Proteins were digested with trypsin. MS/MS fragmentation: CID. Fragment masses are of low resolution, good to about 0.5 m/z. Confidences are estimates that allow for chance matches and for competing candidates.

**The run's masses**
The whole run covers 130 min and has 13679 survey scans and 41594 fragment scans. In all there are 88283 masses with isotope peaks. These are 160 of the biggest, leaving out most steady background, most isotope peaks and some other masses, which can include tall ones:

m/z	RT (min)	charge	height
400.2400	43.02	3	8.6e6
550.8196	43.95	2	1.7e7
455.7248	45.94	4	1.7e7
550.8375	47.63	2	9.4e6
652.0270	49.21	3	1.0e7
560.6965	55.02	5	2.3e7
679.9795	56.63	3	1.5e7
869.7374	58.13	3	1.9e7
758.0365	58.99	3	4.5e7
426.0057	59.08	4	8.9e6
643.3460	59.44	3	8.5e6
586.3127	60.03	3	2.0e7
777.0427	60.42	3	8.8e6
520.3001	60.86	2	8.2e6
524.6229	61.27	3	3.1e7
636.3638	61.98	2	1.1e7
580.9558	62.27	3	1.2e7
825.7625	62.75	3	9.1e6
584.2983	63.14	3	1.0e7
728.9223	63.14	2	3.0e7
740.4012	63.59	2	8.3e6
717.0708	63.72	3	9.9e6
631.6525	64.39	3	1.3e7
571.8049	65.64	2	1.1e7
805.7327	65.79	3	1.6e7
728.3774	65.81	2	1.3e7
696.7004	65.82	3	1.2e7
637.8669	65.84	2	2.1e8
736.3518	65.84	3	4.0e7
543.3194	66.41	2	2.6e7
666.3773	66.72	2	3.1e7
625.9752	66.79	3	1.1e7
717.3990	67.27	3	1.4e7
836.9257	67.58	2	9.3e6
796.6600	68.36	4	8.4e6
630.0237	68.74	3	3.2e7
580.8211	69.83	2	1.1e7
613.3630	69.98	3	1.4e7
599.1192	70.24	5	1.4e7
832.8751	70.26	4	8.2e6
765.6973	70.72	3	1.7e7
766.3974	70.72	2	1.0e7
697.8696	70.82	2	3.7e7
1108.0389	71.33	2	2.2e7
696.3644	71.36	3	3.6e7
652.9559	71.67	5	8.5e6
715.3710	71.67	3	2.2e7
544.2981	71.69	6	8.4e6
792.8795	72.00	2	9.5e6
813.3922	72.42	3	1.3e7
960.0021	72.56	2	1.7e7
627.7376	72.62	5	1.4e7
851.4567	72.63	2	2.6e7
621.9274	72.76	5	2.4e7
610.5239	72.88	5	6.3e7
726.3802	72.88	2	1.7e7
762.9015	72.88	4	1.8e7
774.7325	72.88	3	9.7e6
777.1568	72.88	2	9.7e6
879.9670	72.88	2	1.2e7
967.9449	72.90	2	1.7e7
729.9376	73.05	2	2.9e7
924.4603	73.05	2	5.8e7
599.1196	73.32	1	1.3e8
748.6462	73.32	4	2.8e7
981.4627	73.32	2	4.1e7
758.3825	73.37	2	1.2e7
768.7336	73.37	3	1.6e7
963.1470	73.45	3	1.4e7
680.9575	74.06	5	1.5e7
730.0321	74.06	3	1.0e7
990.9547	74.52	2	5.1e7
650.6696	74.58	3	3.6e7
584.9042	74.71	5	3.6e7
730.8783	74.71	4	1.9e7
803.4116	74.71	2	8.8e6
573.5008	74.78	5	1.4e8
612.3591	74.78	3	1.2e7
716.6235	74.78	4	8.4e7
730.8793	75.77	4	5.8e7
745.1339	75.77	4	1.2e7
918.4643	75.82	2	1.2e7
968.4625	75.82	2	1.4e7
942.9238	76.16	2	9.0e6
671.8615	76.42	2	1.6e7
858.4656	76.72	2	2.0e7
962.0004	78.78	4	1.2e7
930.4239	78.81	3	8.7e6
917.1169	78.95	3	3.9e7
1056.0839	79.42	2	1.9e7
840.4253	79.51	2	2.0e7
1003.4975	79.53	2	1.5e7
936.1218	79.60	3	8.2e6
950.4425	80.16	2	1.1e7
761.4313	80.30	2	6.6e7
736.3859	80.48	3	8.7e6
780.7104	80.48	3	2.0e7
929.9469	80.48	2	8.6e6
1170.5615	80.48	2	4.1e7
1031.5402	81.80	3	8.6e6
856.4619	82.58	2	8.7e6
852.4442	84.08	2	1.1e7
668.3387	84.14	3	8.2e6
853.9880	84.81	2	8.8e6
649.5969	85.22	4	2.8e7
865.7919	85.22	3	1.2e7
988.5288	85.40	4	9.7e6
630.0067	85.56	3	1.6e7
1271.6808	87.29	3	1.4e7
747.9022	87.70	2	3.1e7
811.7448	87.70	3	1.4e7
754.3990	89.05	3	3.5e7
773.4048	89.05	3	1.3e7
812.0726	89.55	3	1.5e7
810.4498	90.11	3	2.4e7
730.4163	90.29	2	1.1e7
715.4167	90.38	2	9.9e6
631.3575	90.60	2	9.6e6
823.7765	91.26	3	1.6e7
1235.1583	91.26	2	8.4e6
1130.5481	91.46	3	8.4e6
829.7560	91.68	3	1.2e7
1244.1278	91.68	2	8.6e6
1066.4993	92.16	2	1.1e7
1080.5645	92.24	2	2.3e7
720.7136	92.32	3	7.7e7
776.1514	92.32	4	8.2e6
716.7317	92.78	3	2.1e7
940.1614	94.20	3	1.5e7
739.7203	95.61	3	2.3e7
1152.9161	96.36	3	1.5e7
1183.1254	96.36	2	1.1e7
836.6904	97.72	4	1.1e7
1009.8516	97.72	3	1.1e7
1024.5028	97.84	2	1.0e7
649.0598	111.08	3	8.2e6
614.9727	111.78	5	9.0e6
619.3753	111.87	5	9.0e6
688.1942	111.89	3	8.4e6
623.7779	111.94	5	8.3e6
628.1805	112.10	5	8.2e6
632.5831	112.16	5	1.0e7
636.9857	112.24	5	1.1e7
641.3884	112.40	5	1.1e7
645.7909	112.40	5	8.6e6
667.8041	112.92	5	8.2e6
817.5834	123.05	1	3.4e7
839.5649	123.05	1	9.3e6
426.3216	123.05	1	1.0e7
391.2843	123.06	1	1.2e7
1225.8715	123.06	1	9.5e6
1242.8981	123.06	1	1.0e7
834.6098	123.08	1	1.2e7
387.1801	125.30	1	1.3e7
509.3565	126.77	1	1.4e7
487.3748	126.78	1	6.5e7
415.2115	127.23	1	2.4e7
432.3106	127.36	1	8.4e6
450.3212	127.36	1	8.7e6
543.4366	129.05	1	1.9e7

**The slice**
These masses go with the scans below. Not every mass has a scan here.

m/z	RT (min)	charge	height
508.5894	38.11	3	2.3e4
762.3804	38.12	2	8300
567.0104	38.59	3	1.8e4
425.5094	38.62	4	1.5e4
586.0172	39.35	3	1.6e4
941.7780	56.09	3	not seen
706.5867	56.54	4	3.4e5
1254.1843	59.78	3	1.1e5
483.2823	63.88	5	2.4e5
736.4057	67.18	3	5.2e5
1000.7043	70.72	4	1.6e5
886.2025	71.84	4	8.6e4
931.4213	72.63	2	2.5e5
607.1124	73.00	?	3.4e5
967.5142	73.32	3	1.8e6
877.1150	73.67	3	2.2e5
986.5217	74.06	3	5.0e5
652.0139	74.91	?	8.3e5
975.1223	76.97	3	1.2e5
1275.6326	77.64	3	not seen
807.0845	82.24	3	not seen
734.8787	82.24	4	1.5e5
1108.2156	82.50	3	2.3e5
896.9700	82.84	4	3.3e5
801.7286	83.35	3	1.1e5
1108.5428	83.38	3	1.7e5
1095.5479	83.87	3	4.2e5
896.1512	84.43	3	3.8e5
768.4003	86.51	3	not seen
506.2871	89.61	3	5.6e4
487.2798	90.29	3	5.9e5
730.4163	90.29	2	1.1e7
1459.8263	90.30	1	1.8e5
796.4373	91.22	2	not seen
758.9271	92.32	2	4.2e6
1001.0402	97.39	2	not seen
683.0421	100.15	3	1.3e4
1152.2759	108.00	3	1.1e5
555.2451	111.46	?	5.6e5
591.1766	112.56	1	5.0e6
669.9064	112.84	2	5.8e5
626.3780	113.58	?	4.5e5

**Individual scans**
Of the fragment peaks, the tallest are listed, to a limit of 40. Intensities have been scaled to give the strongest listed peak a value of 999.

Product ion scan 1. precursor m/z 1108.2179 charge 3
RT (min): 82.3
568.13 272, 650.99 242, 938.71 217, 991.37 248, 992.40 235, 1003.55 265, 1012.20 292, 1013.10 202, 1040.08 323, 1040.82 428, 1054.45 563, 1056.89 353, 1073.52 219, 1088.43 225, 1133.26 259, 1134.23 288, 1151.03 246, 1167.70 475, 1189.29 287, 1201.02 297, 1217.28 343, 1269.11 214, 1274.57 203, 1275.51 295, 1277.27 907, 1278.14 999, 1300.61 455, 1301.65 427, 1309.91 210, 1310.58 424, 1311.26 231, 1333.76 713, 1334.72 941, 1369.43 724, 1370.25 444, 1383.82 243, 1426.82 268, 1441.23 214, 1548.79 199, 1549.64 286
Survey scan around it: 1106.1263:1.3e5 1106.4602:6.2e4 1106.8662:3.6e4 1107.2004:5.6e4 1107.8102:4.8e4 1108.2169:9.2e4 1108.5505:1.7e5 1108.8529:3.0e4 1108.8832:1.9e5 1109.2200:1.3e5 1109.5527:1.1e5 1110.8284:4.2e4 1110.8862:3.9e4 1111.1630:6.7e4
Fragment ions: 1040.08 = y19^2+, 1133.26 = y20^2+, 1277.27 = y22^2+, 1333.76 = y23^2+, 1369.43 = y24^2+, 1441.23 = b26^2+, 1426.82 = y13-18, 568.13 = b6-18
Best match: ETGANLAIC[Carbamidomethyl]QWGFDDEANHLLLQNGLPAVR (prob. 0.60)

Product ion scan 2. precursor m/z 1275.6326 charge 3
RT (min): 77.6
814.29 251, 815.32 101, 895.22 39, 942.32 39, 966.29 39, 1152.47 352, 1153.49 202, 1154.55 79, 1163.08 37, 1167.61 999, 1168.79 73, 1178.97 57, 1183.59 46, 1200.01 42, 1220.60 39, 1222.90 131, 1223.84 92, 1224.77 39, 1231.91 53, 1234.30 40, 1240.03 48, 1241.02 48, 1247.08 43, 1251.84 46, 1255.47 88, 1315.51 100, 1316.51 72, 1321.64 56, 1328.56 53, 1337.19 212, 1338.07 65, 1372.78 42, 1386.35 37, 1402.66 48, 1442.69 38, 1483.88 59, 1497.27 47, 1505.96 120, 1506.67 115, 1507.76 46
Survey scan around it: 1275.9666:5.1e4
Fragment ions: 814.29 = y7, 942.32 = y8, 1152.47 = y10, 1315.51 = y11, 1321.64 = y22^2+, 1483.88 = y25^2+, 1183.59 = b10, 1255.47 = b21^2+, 1337.19 = b22^2+, 1505.96 = b25^2+, 1167.61 = b19-18^2+, 815.32 = y7 iso1, 1153.49 = y10 iso1, 1316.51 = y11 iso1
Best match: QVYQIVKPLNPN[Deamidated]FC[Carbamidomethyl]FLQC[Carbamidomethyl]TSAYPLQPEDANLR (prob. 0.30) / QVYQIVKPLNPNFC[Carbamidomethyl]FLQ[Deamidated]C[Carbamidomethyl]TSAYPLQPEDANLR (prob. 0.20)

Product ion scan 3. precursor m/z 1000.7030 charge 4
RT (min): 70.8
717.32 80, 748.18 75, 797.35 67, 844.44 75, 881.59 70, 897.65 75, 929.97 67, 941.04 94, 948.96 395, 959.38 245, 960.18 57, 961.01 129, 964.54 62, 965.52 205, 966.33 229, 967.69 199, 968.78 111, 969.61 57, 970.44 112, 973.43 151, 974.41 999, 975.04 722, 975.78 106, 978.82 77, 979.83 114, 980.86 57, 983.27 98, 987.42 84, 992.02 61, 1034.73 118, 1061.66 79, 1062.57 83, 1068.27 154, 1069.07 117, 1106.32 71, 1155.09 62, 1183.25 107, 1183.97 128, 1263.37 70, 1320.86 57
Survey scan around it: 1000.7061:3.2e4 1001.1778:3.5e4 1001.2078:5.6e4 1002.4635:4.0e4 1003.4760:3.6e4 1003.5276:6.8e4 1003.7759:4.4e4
Fragment ions: 748.18 = y6, 1061.66 = y19^2+, 1183.25 = y22^2+, 1263.37 = y23^2+, 1320.86 = y24^2+, 1034.73 = y29^3+, 1068.27 = y30^3+, 797.35 = b7, 844.44 = y7-17, 987.42 = y9-18, 881.59 = b8-17
Best match: EVVKEVITSDDGSDC[Carbamidomethyl]GDATELDISHSFSGSLDELSER with an M+1 precursor (prob. 0.40)

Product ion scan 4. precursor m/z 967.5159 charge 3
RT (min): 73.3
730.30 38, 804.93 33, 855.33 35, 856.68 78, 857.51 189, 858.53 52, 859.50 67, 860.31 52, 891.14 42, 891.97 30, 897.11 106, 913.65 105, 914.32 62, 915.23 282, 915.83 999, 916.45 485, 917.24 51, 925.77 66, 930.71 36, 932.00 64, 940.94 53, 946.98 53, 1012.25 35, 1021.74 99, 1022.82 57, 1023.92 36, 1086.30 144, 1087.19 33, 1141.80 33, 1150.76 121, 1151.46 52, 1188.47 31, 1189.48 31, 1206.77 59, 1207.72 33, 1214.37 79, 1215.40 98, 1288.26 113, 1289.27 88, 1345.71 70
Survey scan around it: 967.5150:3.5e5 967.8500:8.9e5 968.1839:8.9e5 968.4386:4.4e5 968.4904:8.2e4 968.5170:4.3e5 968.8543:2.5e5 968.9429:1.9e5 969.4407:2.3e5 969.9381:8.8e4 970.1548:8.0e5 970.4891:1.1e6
Fragment ions: 855.33 = y9, 913.65 = y18^2+, 1021.74 = y20^2+, 1086.30 = y21^2+, 1150.76 = y22^2+, 1288.26 = y24^2+, 897.11 = y25^3+, 730.30 = b6, 859.50 = b7, 1188.47 = b10
Best match: VLIFQEESEIPASVFVKEPVPSAAEGK (prob. 0.90)

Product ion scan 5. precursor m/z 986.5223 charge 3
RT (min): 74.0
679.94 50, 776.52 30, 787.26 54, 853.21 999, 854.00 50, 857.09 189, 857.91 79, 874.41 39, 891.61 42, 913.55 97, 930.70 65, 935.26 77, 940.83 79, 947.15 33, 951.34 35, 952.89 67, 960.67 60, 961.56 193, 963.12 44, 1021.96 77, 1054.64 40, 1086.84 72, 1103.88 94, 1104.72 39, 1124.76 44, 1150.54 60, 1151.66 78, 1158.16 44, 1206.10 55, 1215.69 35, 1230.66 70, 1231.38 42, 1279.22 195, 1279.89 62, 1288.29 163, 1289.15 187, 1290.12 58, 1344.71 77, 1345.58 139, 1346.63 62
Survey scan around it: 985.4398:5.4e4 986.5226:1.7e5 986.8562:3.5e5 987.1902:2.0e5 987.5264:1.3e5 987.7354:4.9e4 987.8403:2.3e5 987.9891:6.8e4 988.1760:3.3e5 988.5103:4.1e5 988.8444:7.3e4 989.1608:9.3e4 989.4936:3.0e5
Fragment ions: 679.94 = y13^2+, 857.09 = y17^2+, 913.55 = y18^2+, 1288.29 = y24^2+, 1344.71 = y25^2+, 1279.22 = y24-18^2+, 853.21 = y24-18^3+
Best match: [Carbamidomethyl]-VLIFQEESEIPASVFVKEPVPSAAEGK (prob. 0.35)

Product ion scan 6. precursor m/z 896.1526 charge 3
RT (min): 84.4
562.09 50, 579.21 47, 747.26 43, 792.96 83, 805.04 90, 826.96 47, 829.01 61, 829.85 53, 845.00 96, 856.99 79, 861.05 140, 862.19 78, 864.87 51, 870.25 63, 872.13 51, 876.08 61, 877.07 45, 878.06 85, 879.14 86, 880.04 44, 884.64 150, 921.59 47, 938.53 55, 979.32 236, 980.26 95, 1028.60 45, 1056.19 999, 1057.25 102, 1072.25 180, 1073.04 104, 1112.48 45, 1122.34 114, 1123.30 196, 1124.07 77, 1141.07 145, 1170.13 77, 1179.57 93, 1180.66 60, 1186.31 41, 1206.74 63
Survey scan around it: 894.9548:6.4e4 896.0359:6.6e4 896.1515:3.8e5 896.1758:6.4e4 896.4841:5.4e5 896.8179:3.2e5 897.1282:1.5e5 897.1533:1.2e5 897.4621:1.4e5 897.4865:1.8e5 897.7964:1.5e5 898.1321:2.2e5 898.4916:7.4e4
Fragment ions: 792.96 = y14^2+, 878.06 = y16^2+, 921.59 = y17^2+, 979.32 = y18^2+, 1028.60 = y19^2+, 1072.25 = y20^2+, 1179.57 = y22^2+
Best match: SNQLTSVDSGLLSNLGALTELRLER (prob. 0.90)

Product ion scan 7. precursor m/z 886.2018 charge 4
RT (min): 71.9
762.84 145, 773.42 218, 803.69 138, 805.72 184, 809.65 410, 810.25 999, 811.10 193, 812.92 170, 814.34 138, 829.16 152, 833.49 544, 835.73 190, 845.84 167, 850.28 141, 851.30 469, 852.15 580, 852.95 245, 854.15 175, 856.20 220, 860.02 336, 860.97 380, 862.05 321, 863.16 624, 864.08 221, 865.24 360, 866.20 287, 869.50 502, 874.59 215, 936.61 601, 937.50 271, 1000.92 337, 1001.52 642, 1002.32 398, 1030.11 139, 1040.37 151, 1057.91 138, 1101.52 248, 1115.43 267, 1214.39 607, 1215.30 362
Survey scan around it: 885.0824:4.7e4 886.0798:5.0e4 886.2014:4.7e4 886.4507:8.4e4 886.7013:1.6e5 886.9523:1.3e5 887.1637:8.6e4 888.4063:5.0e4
Fragment ions: none
Best match: none found

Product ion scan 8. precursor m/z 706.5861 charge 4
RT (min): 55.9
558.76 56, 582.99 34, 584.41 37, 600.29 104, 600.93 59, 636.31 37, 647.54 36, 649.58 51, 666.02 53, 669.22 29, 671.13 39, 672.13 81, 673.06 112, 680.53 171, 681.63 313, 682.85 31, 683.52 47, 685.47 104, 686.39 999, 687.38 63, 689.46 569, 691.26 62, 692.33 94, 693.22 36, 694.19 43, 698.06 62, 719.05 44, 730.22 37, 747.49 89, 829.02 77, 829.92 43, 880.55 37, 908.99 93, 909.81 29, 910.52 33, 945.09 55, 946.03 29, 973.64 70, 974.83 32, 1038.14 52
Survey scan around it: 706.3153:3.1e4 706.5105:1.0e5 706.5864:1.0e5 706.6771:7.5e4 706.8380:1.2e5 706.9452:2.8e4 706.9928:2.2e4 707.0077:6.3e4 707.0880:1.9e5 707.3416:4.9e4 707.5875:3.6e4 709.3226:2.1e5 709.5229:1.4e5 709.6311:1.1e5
Fragment ions: 747.49 = y12^2+, 829.02 = y13^2+, 973.64 = y15^2+, 1038.14 = y16^2+, 692.33 = y16^3+, 636.31 = b7, 908.99 = y14^2+ or y23^3+
Best match: VHSPSGALEEC[Carbamidomethyl]YVTEIDQDK[Carbamidomethyl]YAVR (prob. 0.15) / VHSPSGALEEC[Carbamidomethyl]YVTEIDQD[Carbamidomethyl]KYAVR (prob. 0.05) / VHSPSGALEEC[Carbamidomethyl]YVTEID[Carbamidomethyl]QDKYAVR (prob. 0.05)

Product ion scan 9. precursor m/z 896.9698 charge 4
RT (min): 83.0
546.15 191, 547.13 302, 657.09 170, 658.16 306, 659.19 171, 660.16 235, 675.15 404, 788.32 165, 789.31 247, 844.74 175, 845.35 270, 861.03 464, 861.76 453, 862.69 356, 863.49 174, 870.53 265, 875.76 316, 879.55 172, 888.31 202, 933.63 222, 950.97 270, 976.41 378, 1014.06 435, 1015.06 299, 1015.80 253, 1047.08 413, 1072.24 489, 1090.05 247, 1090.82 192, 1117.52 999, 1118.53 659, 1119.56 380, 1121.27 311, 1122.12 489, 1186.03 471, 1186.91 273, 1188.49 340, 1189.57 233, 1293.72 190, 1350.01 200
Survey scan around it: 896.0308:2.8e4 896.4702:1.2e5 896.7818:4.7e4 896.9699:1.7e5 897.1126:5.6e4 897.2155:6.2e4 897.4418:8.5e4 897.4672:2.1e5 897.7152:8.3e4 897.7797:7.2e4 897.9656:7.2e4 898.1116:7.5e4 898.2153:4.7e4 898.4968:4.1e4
Fragment ions: none
Best match: not identified

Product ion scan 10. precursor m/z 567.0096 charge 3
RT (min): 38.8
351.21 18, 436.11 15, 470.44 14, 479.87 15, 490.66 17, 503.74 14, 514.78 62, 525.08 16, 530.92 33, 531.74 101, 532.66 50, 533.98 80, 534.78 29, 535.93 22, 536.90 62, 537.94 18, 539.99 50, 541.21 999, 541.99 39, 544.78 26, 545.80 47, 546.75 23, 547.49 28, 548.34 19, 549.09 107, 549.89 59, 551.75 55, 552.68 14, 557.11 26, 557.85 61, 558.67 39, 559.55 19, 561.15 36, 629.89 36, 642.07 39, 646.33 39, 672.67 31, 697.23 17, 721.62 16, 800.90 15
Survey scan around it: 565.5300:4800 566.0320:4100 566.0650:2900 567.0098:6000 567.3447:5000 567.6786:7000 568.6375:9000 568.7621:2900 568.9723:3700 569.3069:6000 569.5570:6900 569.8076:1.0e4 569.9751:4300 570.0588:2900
Fragment ions: 549.09 = y5, 646.33 = y6
Best match: VGFLKPVSPKPTSLTK (prob. 0.90)

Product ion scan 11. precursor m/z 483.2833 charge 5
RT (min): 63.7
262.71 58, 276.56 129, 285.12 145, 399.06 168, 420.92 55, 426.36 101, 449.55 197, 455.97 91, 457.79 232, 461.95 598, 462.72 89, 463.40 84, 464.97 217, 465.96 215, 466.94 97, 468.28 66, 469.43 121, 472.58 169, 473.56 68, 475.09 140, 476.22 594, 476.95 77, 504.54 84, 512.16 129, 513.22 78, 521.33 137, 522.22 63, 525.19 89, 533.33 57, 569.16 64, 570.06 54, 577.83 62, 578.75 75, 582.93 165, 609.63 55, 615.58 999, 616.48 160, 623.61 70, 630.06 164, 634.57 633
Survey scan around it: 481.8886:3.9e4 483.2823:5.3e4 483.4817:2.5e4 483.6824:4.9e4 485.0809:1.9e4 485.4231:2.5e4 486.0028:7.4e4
Fragment ions: 475.09 = y4, 521.33 = y9^2+, 577.83 = y10^2+, 615.58 = y16^3+, 399.06 = b4, 512.16 = b5, 569.16 = b6, 468.28 = b9^2+, 630.06 = b12^2+, 285.12 = b2 or b6^2+, 634.57 = y11^2+ or y17^3+
Best match: RQGGLGPIRIPLLSDLNHQISK (prob. 0.98)

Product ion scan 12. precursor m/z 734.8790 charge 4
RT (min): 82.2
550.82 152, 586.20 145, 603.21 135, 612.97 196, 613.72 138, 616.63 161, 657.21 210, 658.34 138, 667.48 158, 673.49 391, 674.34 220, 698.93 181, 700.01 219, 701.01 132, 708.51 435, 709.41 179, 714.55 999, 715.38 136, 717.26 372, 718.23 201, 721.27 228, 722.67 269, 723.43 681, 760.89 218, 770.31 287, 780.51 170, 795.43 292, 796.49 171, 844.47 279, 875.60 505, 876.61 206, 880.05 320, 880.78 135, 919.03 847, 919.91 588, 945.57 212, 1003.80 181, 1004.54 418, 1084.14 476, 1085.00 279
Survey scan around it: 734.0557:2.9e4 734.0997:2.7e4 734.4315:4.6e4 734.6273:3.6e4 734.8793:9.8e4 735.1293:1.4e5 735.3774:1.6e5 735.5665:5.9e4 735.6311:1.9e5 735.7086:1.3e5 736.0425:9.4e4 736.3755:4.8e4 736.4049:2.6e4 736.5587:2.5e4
Fragment ions: 673.49 = y12^2+, 795.43 = y14^2+, 875.60 = y15^2+, 919.03 = y16^2+, 1084.14 = y19^2+, 760.89 = y20^3+, 657.21 = b6, 770.31 = b7, 550.82 = b10^2+, 586.20 = b5 or y5
Best match: TKDLQAIC[Carbamidomethyl]GLSC[Carbamidomethyl]DELSSMVLELKGLR (prob. 0.90)

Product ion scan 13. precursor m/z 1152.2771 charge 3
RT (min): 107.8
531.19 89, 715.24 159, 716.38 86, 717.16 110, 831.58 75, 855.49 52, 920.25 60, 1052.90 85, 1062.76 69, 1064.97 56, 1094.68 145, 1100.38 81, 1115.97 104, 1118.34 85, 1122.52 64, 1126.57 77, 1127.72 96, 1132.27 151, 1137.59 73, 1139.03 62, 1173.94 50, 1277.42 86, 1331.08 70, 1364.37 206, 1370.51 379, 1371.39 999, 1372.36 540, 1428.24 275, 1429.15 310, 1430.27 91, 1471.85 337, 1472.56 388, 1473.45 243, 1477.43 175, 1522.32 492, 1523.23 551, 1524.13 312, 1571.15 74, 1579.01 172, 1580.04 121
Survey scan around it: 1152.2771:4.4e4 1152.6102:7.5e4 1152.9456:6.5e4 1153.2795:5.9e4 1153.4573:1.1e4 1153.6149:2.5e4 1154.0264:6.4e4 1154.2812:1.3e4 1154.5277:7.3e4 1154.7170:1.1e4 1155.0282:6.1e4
Fragment ions: 831.58 = y15^2+, 1137.59 = y21^2+, 1370.51 = y26^2+, 1428.24 = y27^2+, 1471.85 = y28^2+, 1522.32 = y29^2+, 1579.01 = y30^2+, 1052.90 = y30^3+, 1100.38 = y32^3+, 715.24 = b8, 855.49 = a10, 716.38 = b8 iso1
Best match: GVAALTSDPAVQAIVLDTASDVLDKASSLIE[Carbamidomethyl]EAK (prob. 0.10) / GVAALTSDPAVQAIVLDTASDVLDKASSLIEE[Carbamidomethyl]AK (prob. 0.10) / GVAALTSDPAVQAIVLDTASDVLDK[Carbamidomethyl]ASSLIEEAK (prob. 0.05) / GVAALTSDPAVQAIVLDTASD[Carbamidomethyl]VLDKASSLIEEAK (prob. 0.05)

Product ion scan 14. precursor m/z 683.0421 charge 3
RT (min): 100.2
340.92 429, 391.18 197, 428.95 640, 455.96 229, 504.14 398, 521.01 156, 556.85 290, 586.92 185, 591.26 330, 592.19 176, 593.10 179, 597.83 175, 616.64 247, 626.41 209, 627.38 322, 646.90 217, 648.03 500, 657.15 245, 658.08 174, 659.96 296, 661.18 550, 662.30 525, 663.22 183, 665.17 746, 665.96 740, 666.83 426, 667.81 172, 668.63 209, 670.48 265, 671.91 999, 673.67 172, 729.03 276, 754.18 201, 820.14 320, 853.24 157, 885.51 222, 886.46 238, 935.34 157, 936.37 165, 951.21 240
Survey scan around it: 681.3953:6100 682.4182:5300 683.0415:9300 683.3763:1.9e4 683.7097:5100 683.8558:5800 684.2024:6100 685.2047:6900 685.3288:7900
Fragment ions: 391.18 = y3, 504.14 = y4, 591.26 = y5, 935.34 = y8, 597.83 = y11^2+, 626.41 = b6, 754.18 = b8, 455.96 = b10^2+, 556.85 = b12^2+, 729.03 = b15^2+, 885.51 = b18^2+, 951.21 = b19^2+, 820.14 = b17-18^2+
Best match: [Carbamidomethyl]-ITVVGVGAVGMAC[Carbamidomethyl]AISILMK (prob. 0.35)

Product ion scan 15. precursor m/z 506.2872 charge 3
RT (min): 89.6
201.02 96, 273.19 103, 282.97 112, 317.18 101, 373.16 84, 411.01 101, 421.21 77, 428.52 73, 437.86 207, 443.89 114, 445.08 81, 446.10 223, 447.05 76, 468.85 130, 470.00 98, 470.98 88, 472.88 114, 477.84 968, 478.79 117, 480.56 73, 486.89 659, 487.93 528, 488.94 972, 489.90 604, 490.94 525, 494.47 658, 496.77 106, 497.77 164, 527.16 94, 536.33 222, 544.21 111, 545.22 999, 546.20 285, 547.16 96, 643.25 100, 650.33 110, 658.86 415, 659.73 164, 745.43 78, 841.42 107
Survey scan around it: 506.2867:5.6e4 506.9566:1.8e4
Fragment ions: 446.10 = y3, 545.22 = y4, 745.43 = y6, 373.16 = y6^2+, 437.86 = y7^2+, 658.86 = y11^2+, 201.02 = b2, 544.21 = b5, 643.25 = b6, 486.89 = b9^2+, 536.33 = b10^2+, 428.52 = y7-18^2+, 421.21 = b8-18^2+, 477.84 = b9-18^2+, 447.05 = y3 iso1, 546.20 = y4 iso1
Best match: SLTELVESIVE[Carbamidomethyl]IK (prob. 0.55) / SLTELVESIVEIK[Carbamidomethyl] (prob. 0.15)

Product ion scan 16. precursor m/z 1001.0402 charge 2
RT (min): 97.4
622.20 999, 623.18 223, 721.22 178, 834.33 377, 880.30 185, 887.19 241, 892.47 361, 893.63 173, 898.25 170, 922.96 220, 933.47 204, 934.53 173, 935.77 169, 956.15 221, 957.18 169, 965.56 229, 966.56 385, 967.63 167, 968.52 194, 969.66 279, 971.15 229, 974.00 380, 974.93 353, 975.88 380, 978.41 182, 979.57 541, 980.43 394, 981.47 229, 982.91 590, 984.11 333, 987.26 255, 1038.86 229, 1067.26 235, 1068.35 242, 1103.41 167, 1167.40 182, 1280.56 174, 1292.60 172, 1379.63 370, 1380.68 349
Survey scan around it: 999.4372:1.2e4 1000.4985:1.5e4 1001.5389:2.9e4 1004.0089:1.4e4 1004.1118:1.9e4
Fragment ions: 622.20 = y5, 721.22 = y6, 834.33 = y7, 933.47 = y8, 1103.41 = y10, 965.56 = y17^2+, 898.25 = b8, 1068.35 = b10, 1167.40 = b11, 1280.56 = b12, 1379.63 = b13, 880.30 = b8-18, 623.18 = y5 iso1, 1380.68 = b13 iso1
Best match: AEVEDLLQGLVLVSLC[Carbamidomethyl]SR (prob. 0.90)

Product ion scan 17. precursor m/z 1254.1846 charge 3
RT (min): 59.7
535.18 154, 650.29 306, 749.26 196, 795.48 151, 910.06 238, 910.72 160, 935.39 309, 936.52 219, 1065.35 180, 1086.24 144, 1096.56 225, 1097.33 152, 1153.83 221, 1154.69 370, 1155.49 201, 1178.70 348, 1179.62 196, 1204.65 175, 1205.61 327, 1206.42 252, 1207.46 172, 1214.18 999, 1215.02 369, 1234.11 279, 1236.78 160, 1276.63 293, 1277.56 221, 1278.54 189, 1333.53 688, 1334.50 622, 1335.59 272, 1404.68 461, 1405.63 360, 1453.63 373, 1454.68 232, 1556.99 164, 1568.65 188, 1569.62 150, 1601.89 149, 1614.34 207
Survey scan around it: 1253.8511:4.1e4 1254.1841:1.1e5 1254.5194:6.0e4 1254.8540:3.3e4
Fragment ions: 535.18 = y4, 650.29 = y5, 749.26 = y6, 935.39 = y8, 1276.63 = y11, 1333.53 = y12, 1404.68 = y13, 795.48 = y15^2+, 910.06 = y18^2+, 1096.56 = y21^2+, 1153.83 = y22^2+, 1601.89 = y29^2+, 1453.63 = b12, 1568.65 = b13, 1086.24 = b19^2+, 1178.70 = b21^2+, 1214.18 = b22^2+, 936.52 = y8 iso1, 1277.56 = y11 iso1, 1334.50 = y12 iso1, 1405.63 = y13 iso1, 1454.68 = b12 iso1, 1569.62 = b13 iso1
Best match: VDVDEYDENKFVDEEDGGDGQAGPDEGEVDSC[Carbamidomethyl]LR with an M+1 precursor (prob. 0.90)

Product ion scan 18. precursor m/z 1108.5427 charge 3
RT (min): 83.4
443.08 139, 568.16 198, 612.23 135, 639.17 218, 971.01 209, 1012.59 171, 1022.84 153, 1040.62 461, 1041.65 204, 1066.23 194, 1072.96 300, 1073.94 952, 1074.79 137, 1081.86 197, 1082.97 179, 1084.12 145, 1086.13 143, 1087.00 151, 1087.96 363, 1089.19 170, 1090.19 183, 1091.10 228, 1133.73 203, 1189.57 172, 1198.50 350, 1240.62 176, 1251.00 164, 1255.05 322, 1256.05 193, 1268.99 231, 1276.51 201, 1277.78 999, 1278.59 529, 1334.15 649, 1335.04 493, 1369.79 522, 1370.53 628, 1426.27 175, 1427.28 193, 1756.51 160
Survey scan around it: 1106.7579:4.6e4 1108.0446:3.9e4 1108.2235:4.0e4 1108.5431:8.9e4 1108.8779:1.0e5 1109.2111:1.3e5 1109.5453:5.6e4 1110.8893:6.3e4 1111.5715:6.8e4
Fragment ions: 612.23 = y6, 1081.86 = y10, 1040.62 = y19^2+, 1133.73 = y20^2+, 1277.78 = y22^2+, 1334.15 = y23^2+, 1369.79 = y24^2+, 1426.27 = y25^2+, 568.16 = b6-18, 639.17 = b7-18
Best match: ETGANLAIC[Carbamidomethyl]QWGFDDEANHLLLQN[Deamidated]GLPAVR (prob. 0.35)

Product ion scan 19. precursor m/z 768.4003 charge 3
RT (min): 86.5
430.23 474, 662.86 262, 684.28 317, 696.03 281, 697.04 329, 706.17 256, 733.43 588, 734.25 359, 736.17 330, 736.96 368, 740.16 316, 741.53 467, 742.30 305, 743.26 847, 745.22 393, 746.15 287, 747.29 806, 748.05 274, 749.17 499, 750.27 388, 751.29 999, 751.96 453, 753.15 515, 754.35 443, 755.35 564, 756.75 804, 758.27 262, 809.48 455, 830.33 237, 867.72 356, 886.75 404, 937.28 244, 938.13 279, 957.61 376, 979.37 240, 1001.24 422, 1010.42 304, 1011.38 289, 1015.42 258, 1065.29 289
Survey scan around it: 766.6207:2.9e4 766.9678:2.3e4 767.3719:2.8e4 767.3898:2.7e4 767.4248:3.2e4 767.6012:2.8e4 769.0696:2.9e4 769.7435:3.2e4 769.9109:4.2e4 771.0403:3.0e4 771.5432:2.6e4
Fragment ions: 430.23 = y4, 745.22 = y7, 979.37 = y9, 753.15 = y13^2+, 1010.42 = y18^2+, 662.86 = b11^2+, 706.17 = b12^2+, 886.75 = b15^2+, 937.28 = b16^2+, 1015.42 = b18^2+, 1065.29 = b19^2+
Best match: [Carbamidomethyl]-LLTPTDTPEWLSFDVTGVVR (prob. 0.35)

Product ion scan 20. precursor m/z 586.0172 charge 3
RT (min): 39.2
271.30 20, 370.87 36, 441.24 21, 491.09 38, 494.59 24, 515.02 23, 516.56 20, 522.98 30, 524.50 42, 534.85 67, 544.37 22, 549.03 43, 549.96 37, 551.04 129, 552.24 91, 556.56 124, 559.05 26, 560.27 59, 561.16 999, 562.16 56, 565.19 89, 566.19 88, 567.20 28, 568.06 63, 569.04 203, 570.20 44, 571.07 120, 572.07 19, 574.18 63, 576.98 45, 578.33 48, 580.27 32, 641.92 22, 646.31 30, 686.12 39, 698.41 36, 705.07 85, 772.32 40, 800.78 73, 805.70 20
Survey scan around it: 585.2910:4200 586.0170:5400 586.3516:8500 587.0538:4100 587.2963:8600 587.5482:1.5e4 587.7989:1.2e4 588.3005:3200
Fragment ions: 646.31 = y6, 641.92 = y12^2+, 569.04 = y11-18^2+
Best match: [Carbamidomethyl]-VGFLKPVSPKPTSLTK (prob. 0.35)

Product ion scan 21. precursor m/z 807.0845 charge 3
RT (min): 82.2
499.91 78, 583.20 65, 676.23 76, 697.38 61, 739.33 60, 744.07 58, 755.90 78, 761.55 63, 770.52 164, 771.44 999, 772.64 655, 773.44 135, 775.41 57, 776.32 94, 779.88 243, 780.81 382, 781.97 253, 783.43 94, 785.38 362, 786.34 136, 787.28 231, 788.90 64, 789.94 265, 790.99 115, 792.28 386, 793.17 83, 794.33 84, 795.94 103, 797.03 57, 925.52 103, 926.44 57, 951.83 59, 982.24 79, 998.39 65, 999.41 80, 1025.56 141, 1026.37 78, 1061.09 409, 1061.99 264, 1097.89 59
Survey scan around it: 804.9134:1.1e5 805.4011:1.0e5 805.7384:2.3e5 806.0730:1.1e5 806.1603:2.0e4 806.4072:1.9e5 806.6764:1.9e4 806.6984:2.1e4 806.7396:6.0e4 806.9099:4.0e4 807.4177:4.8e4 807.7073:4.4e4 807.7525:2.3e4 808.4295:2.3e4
Fragment ions: 925.52 = y16^2+, 982.24 = y17^2+, 1025.56 = y18^2+, 1061.09 = y19^2+, 770.52 = b7, 785.38 = b14^2+, 776.32 = b14-18^2+, 999.41 = b18-18^2+
Best match: [Carbamidomethyl]-LQASIEASQELDKVFDAIEQK (prob. 0.40)

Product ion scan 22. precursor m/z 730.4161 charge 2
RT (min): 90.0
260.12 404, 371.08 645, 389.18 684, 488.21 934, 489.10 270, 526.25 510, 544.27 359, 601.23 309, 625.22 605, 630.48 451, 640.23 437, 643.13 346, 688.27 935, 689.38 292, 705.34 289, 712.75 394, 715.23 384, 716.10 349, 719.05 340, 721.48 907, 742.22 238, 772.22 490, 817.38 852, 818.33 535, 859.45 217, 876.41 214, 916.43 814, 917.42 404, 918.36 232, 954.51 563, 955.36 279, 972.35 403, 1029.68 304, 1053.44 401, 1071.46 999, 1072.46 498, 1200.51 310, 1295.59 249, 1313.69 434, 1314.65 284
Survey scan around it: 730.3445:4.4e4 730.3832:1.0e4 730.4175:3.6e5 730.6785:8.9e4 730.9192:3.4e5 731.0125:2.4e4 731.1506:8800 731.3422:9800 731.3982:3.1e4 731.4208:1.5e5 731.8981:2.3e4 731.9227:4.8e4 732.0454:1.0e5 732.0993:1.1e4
Fragment ions: 260.12 = y2, 389.18 = y3, 488.21 = y4, 601.23 = y5, 688.27 = y6, 817.38 = y7, 916.43 = y8, 1029.68 = y9, 630.48 = y11^2+, 544.27 = b5, 643.13 = b6, 772.22 = b7, 859.45 = b8, 972.35 = b9, 1071.46 = b10, 1200.51 = b11, 1313.69 = b12, 526.25 = b5-18, 625.22 = b6-18, 1295.59 = b12-18, 721.48 = p-18^2+, 489.10 = y4 iso1, 689.38 = y6 iso1, 818.33 = y7 iso1, 917.42 = y8 iso1, 1072.46 = b10 iso1, 1314.65 = b12 iso1
Best match: SLTELVESIVEIK (prob. 0.99)

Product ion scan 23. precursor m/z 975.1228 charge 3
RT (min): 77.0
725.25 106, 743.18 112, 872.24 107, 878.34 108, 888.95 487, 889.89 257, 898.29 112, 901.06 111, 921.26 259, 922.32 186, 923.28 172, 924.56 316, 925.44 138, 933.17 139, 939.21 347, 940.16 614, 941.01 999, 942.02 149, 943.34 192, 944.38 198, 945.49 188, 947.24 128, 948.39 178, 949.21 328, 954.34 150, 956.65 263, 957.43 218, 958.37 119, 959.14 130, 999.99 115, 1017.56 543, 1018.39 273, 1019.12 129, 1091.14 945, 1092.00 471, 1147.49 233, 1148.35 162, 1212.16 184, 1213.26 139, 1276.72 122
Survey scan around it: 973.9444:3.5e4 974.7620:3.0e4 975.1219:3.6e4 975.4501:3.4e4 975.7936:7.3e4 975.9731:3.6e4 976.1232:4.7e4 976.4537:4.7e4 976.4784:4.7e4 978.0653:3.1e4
Fragment ions: 878.34 = y7, 888.95 = y17^2+, 924.56 = y18^2+, 1017.56 = y20^2+, 1091.14 = y21^2+, 1212.16 = y23^2+, 1276.72 = y24^2+, 725.25 = b6-18, 1147.49 = b10 or y22^2+
Best match: EELEELFADAPSLGAEAGDTDMSIEKR (prob. 0.90)

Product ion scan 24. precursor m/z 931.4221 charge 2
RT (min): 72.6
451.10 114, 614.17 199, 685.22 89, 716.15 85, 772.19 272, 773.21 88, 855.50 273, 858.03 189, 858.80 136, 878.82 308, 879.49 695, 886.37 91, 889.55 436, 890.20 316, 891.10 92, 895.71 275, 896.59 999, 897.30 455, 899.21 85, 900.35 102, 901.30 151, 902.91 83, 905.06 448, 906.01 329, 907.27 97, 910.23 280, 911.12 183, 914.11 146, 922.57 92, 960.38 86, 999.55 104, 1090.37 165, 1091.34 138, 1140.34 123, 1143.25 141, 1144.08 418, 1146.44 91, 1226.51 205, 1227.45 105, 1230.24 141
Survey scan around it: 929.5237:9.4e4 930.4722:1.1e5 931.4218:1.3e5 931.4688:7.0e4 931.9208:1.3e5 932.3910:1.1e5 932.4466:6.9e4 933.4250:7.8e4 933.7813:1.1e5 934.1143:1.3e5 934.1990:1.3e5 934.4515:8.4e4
Fragment ions: 451.10 = y3, 614.17 = y4, 685.22 = y5, 772.19 = y6, 999.55 = y8, 1146.44 = y9, 716.15 = b6, 1090.37 = b9, 960.38 = b8-17, 922.57 = p-18^2+, 773.21 = y6 iso1, 1091.34 = b9 iso1
Best match: [Carbamidomethyl]-ANDTQEFNLSAYFER (prob. 0.25) / AND[Carbamidomethyl]TQEFNLSAYFER (prob. 0.05) / ANDTQE[Carbamidomethyl]FNLSAYFER (prob. 0.05)

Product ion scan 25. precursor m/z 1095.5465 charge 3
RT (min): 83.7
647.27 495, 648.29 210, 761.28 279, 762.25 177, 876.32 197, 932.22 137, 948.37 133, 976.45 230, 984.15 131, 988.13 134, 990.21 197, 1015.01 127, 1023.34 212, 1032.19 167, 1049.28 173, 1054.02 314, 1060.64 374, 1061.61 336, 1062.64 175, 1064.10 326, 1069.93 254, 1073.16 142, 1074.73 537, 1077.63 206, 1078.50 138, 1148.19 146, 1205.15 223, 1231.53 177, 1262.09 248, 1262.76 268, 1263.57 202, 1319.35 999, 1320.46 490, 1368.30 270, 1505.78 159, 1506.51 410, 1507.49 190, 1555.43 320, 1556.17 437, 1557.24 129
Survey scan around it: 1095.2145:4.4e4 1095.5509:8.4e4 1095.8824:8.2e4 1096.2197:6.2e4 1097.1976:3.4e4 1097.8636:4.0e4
Fragment ions: 647.27 = y5, 761.28 = y6, 876.32 = y7, 1148.19 = b21^2+, 1262.09 = b23^2+, 1319.35 = b24^2+, 1505.78 = b27^2+, 1555.43 = b28^2+, 648.29 = y5 iso1, 762.25 = y6 iso1
Best match: NEANDPALKDELLAEANVMQQLDNPYIVR with an M+1 precursor (prob. 0.30)

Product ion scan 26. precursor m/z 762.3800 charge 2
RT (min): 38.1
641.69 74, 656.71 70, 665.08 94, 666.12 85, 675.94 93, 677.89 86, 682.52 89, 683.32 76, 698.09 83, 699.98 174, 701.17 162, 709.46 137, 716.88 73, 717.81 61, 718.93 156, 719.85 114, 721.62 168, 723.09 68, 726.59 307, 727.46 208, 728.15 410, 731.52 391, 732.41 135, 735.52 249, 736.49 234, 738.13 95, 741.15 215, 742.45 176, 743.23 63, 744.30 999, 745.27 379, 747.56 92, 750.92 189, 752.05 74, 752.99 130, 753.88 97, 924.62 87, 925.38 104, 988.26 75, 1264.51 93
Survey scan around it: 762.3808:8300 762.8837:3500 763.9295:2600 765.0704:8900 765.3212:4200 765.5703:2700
Fragment ions: 924.62 = y7, 641.69 = y10^2+, 988.26 = b8, 1264.51 = b10
Best match: KNNQDC[Carbamidomethyl]VEIYIK (prob. 0.90)

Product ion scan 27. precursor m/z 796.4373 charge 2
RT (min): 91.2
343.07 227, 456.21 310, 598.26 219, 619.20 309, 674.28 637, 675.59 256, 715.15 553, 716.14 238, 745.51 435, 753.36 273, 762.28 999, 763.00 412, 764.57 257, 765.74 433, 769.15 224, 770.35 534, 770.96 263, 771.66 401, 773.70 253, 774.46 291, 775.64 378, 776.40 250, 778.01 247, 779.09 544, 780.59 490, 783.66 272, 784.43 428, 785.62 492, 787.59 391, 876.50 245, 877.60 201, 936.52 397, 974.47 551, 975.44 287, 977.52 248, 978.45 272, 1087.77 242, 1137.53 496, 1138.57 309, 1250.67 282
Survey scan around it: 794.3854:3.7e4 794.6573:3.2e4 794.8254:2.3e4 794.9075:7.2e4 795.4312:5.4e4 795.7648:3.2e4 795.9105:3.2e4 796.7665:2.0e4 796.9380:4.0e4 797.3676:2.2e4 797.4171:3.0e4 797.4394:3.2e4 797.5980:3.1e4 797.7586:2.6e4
Fragment ions: 876.50 = y8, 977.52 = y9, 598.26 = b6-17, 769.15 = b8-18, 787.59 = p-18^2+
Best match: [Carbamidomethyl]-SNGADLTAFLTLLAK (prob. 0.20) / SNGAD[Carbamidomethyl]LTAFLTLLAK (prob. 0.05)

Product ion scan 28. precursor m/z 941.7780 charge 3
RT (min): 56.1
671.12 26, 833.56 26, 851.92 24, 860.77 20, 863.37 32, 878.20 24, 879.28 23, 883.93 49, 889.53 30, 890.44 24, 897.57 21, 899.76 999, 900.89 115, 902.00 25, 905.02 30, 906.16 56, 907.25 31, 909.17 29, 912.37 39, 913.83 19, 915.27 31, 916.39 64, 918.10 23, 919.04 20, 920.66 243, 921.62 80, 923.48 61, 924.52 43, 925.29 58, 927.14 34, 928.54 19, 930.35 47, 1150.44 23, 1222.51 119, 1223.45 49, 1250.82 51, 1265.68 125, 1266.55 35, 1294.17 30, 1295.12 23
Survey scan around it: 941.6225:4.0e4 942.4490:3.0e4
Fragment ions: 1222.51 = y21^2+, 1265.68 = y22^2+
Best match: [Carbamidomethyl]-VHSPSGALEEC[Carbamidomethyl]YVTEIDQDKYAVR (prob. 0.15) / VH[Carbamidomethyl]SPSGALEEC[Carbamidomethyl]YVTEIDQDKYAVR (prob. 0.05) / VHSPSGALEEC[Carbamidomethyl]YVTE[Carbamidomethyl]IDQDKYAVR (prob. 0.05)

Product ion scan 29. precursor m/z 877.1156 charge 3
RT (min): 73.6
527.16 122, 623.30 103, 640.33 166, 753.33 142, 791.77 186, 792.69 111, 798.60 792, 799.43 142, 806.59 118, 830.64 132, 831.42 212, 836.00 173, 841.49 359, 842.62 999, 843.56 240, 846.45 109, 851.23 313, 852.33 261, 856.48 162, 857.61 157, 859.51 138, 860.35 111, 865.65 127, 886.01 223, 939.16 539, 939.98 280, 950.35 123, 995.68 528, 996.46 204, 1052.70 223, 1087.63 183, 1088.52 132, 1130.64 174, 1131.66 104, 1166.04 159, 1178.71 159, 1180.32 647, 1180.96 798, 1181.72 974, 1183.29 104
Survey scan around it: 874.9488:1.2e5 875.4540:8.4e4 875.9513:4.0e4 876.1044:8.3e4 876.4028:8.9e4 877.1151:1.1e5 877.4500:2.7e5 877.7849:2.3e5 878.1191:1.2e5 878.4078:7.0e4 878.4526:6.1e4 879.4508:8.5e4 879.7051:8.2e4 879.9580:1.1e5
Fragment ions: 939.16 = y16^2+, 995.68 = y17^2+, 1087.63 = y19^2+, 1180.96 = y21^2+, 527.16 = b5, 640.33 = b6, 753.33 = b7, 865.65 = b16-18^2+ or y15-18^2+
Best match: [Carbamidomethyl]-LVGEALLESNTVIDHVYC[Carbamidomethyl]SPSLR (prob. 0.30)

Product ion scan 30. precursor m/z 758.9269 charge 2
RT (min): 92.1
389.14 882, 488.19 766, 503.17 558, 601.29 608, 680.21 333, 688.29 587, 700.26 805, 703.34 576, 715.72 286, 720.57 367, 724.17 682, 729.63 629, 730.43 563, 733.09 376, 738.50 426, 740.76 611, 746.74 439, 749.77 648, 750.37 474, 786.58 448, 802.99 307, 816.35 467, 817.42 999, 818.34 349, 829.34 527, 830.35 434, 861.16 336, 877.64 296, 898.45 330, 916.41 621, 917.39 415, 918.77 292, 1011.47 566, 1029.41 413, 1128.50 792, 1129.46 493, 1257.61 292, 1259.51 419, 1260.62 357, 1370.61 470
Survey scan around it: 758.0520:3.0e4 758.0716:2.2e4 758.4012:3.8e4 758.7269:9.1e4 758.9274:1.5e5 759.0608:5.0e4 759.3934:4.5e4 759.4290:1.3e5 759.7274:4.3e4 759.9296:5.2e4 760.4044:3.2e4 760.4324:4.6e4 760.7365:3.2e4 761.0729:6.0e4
Against scan 22, the neutral mass is about 57.02 Da heavier. Shared peaks include scan 22's y3, y5, y6, y7 and y8. Moved by the same mass: scan 22's b6 to 700.26, b7 to 829.34, b10 to 1128.50, b11 to 1257.61, b12 to 1370.61.
Fragment ions: 389.14 = y3, 601.29 = y5, 688.29 = y6, 817.42 = y7, 916.41 = y8, 1259.51 = y11, 700.26 = b6, 829.34 = b7, 1128.50 = b10, 1257.61 = b11, 1370.61 = b12, 488.19 = y4 or b4, 1029.41 = b9 or y9, 749.77 = p-18^2+, 818.34 = y7 iso1, 917.39 = y8 iso1, 1129.46 = b10 iso1, 1260.62 = y11 iso1
Best match: [Carbamidomethyl]-SLTELVESIVEIK (prob. 0.65)

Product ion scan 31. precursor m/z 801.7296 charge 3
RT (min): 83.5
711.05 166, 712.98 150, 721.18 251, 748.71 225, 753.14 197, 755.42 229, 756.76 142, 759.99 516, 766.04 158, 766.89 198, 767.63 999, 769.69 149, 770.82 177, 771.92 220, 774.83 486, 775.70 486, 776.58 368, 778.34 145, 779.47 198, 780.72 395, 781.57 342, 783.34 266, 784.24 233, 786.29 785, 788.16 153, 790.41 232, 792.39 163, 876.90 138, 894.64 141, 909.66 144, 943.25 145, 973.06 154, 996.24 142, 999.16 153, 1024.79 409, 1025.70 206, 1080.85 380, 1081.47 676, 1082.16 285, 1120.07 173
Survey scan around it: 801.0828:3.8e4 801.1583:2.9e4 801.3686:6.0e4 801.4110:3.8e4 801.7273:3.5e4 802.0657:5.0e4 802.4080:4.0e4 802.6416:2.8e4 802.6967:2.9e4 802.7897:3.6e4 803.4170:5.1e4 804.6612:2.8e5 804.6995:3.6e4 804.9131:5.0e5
Fragment ions: none
Best match: not identified

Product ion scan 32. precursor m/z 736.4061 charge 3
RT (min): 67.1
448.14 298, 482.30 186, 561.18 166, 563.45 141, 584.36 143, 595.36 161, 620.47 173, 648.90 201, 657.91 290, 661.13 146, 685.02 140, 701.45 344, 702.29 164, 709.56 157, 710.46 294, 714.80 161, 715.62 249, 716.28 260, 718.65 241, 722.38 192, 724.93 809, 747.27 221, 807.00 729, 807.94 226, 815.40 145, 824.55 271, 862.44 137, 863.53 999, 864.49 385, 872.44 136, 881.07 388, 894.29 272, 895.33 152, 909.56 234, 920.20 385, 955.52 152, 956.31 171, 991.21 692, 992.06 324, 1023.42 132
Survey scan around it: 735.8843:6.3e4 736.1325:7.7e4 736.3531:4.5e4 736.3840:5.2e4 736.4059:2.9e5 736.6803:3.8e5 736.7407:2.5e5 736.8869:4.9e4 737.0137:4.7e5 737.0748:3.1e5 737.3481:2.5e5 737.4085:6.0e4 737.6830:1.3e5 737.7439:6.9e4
Fragment ions: 815.40 = y7
Best match: ELAQQKATEKQHIELALEK (prob. 0.30)

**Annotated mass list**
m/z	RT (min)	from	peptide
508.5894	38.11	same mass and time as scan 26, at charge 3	KNNQDC[Carbamidomethyl]VEIYIK
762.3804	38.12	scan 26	KNNQDC[Carbamidomethyl]VEIYIK
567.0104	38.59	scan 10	VGFLKPVSPKPTSLTK
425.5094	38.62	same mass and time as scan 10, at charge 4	VGFLKPVSPKPTSLTK
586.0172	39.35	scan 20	[Carbamidomethyl]-VGFLKPVSPKPTSLTK (only a guess)
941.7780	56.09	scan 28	[Carbamidomethyl]-VHSPSGALEEC[Carbamidomethyl]YVTEIDQDKYAVR (only a guess)
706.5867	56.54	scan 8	VHSPSGALEEC[Carbamidomethyl]YVTEIDQDK[Carbamidomethyl]YAVR (only a guess)
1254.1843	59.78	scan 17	VDVDEYDENKFVDEEDGGDGQAGPDEGEVDSC[Carbamidomethyl]LR with an M+1 precursor
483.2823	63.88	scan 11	RQGGLGPIRIPLLSDLNHQISK
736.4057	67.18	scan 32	ELAQQKATEKQHIELALEK (only a guess)
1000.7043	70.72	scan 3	EVVKEVITSDDGSDC[Carbamidomethyl]GDATELDISHSFSGSLDELSER with an M+1 precursor (only a guess)
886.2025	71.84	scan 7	unknown
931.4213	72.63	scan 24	[Carbamidomethyl]-ANDTQEFNLSAYFER (only a guess)
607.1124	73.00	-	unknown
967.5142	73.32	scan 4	VLIFQEESEIPASVFVKEPVPSAAEGK
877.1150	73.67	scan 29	[Carbamidomethyl]-LVGEALLESNTVIDHVYC[Carbamidomethyl]SPSLR (only a guess)
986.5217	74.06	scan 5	[Carbamidomethyl]-VLIFQEESEIPASVFVKEPVPSAAEGK (only a guess)
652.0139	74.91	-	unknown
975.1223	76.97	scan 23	EELEELFADAPSLGAEAGDTDMSIEKR
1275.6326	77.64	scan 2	QVYQIVKPLNPN[Deamidated]FC[Carbamidomethyl]FLQC[Carbamidomethyl]TSAYPLQPEDANLR (only a guess)
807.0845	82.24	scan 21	[Carbamidomethyl]-LQASIEASQELDKVFDAIEQK (only a guess)
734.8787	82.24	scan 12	TKDLQAIC[Carbamidomethyl]GLSC[Carbamidomethyl]DELSSMVLELKGLR
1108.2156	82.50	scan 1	ETGANLAIC[Carbamidomethyl]QWGFDDEANHLLLQNGLPAVR (uncertain)
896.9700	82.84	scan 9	unknown
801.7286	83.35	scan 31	unknown
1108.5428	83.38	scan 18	ETGANLAIC[Carbamidomethyl]QWGFDDEANHLLLQN[Deamidated]GLPAVR (only a guess)
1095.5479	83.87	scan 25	NEANDPALKDELLAEANVMQQLDNPYIVR with an M+1 precursor (only a guess)
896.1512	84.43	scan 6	SNQLTSVDSGLLSNLGALTELRLER
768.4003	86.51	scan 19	[Carbamidomethyl]-LLTPTDTPEWLSFDVTGVVR (only a guess)
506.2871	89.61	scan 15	SLTELVESIVE[Carbamidomethyl]IK (uncertain)
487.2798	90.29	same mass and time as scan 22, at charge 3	SLTELVESIVEIK
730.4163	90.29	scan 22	SLTELVESIVEIK
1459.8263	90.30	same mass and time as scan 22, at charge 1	SLTELVESIVEIK
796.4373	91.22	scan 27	[Carbamidomethyl]-SNGADLTAFLTLLAK (only a guess)
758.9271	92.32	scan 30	[Carbamidomethyl]-SLTELVESIVEIK (uncertain)
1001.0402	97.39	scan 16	AEVEDLLQGLVLVSLC[Carbamidomethyl]SR
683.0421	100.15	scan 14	[Carbamidomethyl]-ITVVGVGAVGMAC[Carbamidomethyl]AISILMK (only a guess)
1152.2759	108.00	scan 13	GVAALTSDPAVQAIVLDTASDVLDKASSLIE[Carbamidomethyl]EAK (only a guess)
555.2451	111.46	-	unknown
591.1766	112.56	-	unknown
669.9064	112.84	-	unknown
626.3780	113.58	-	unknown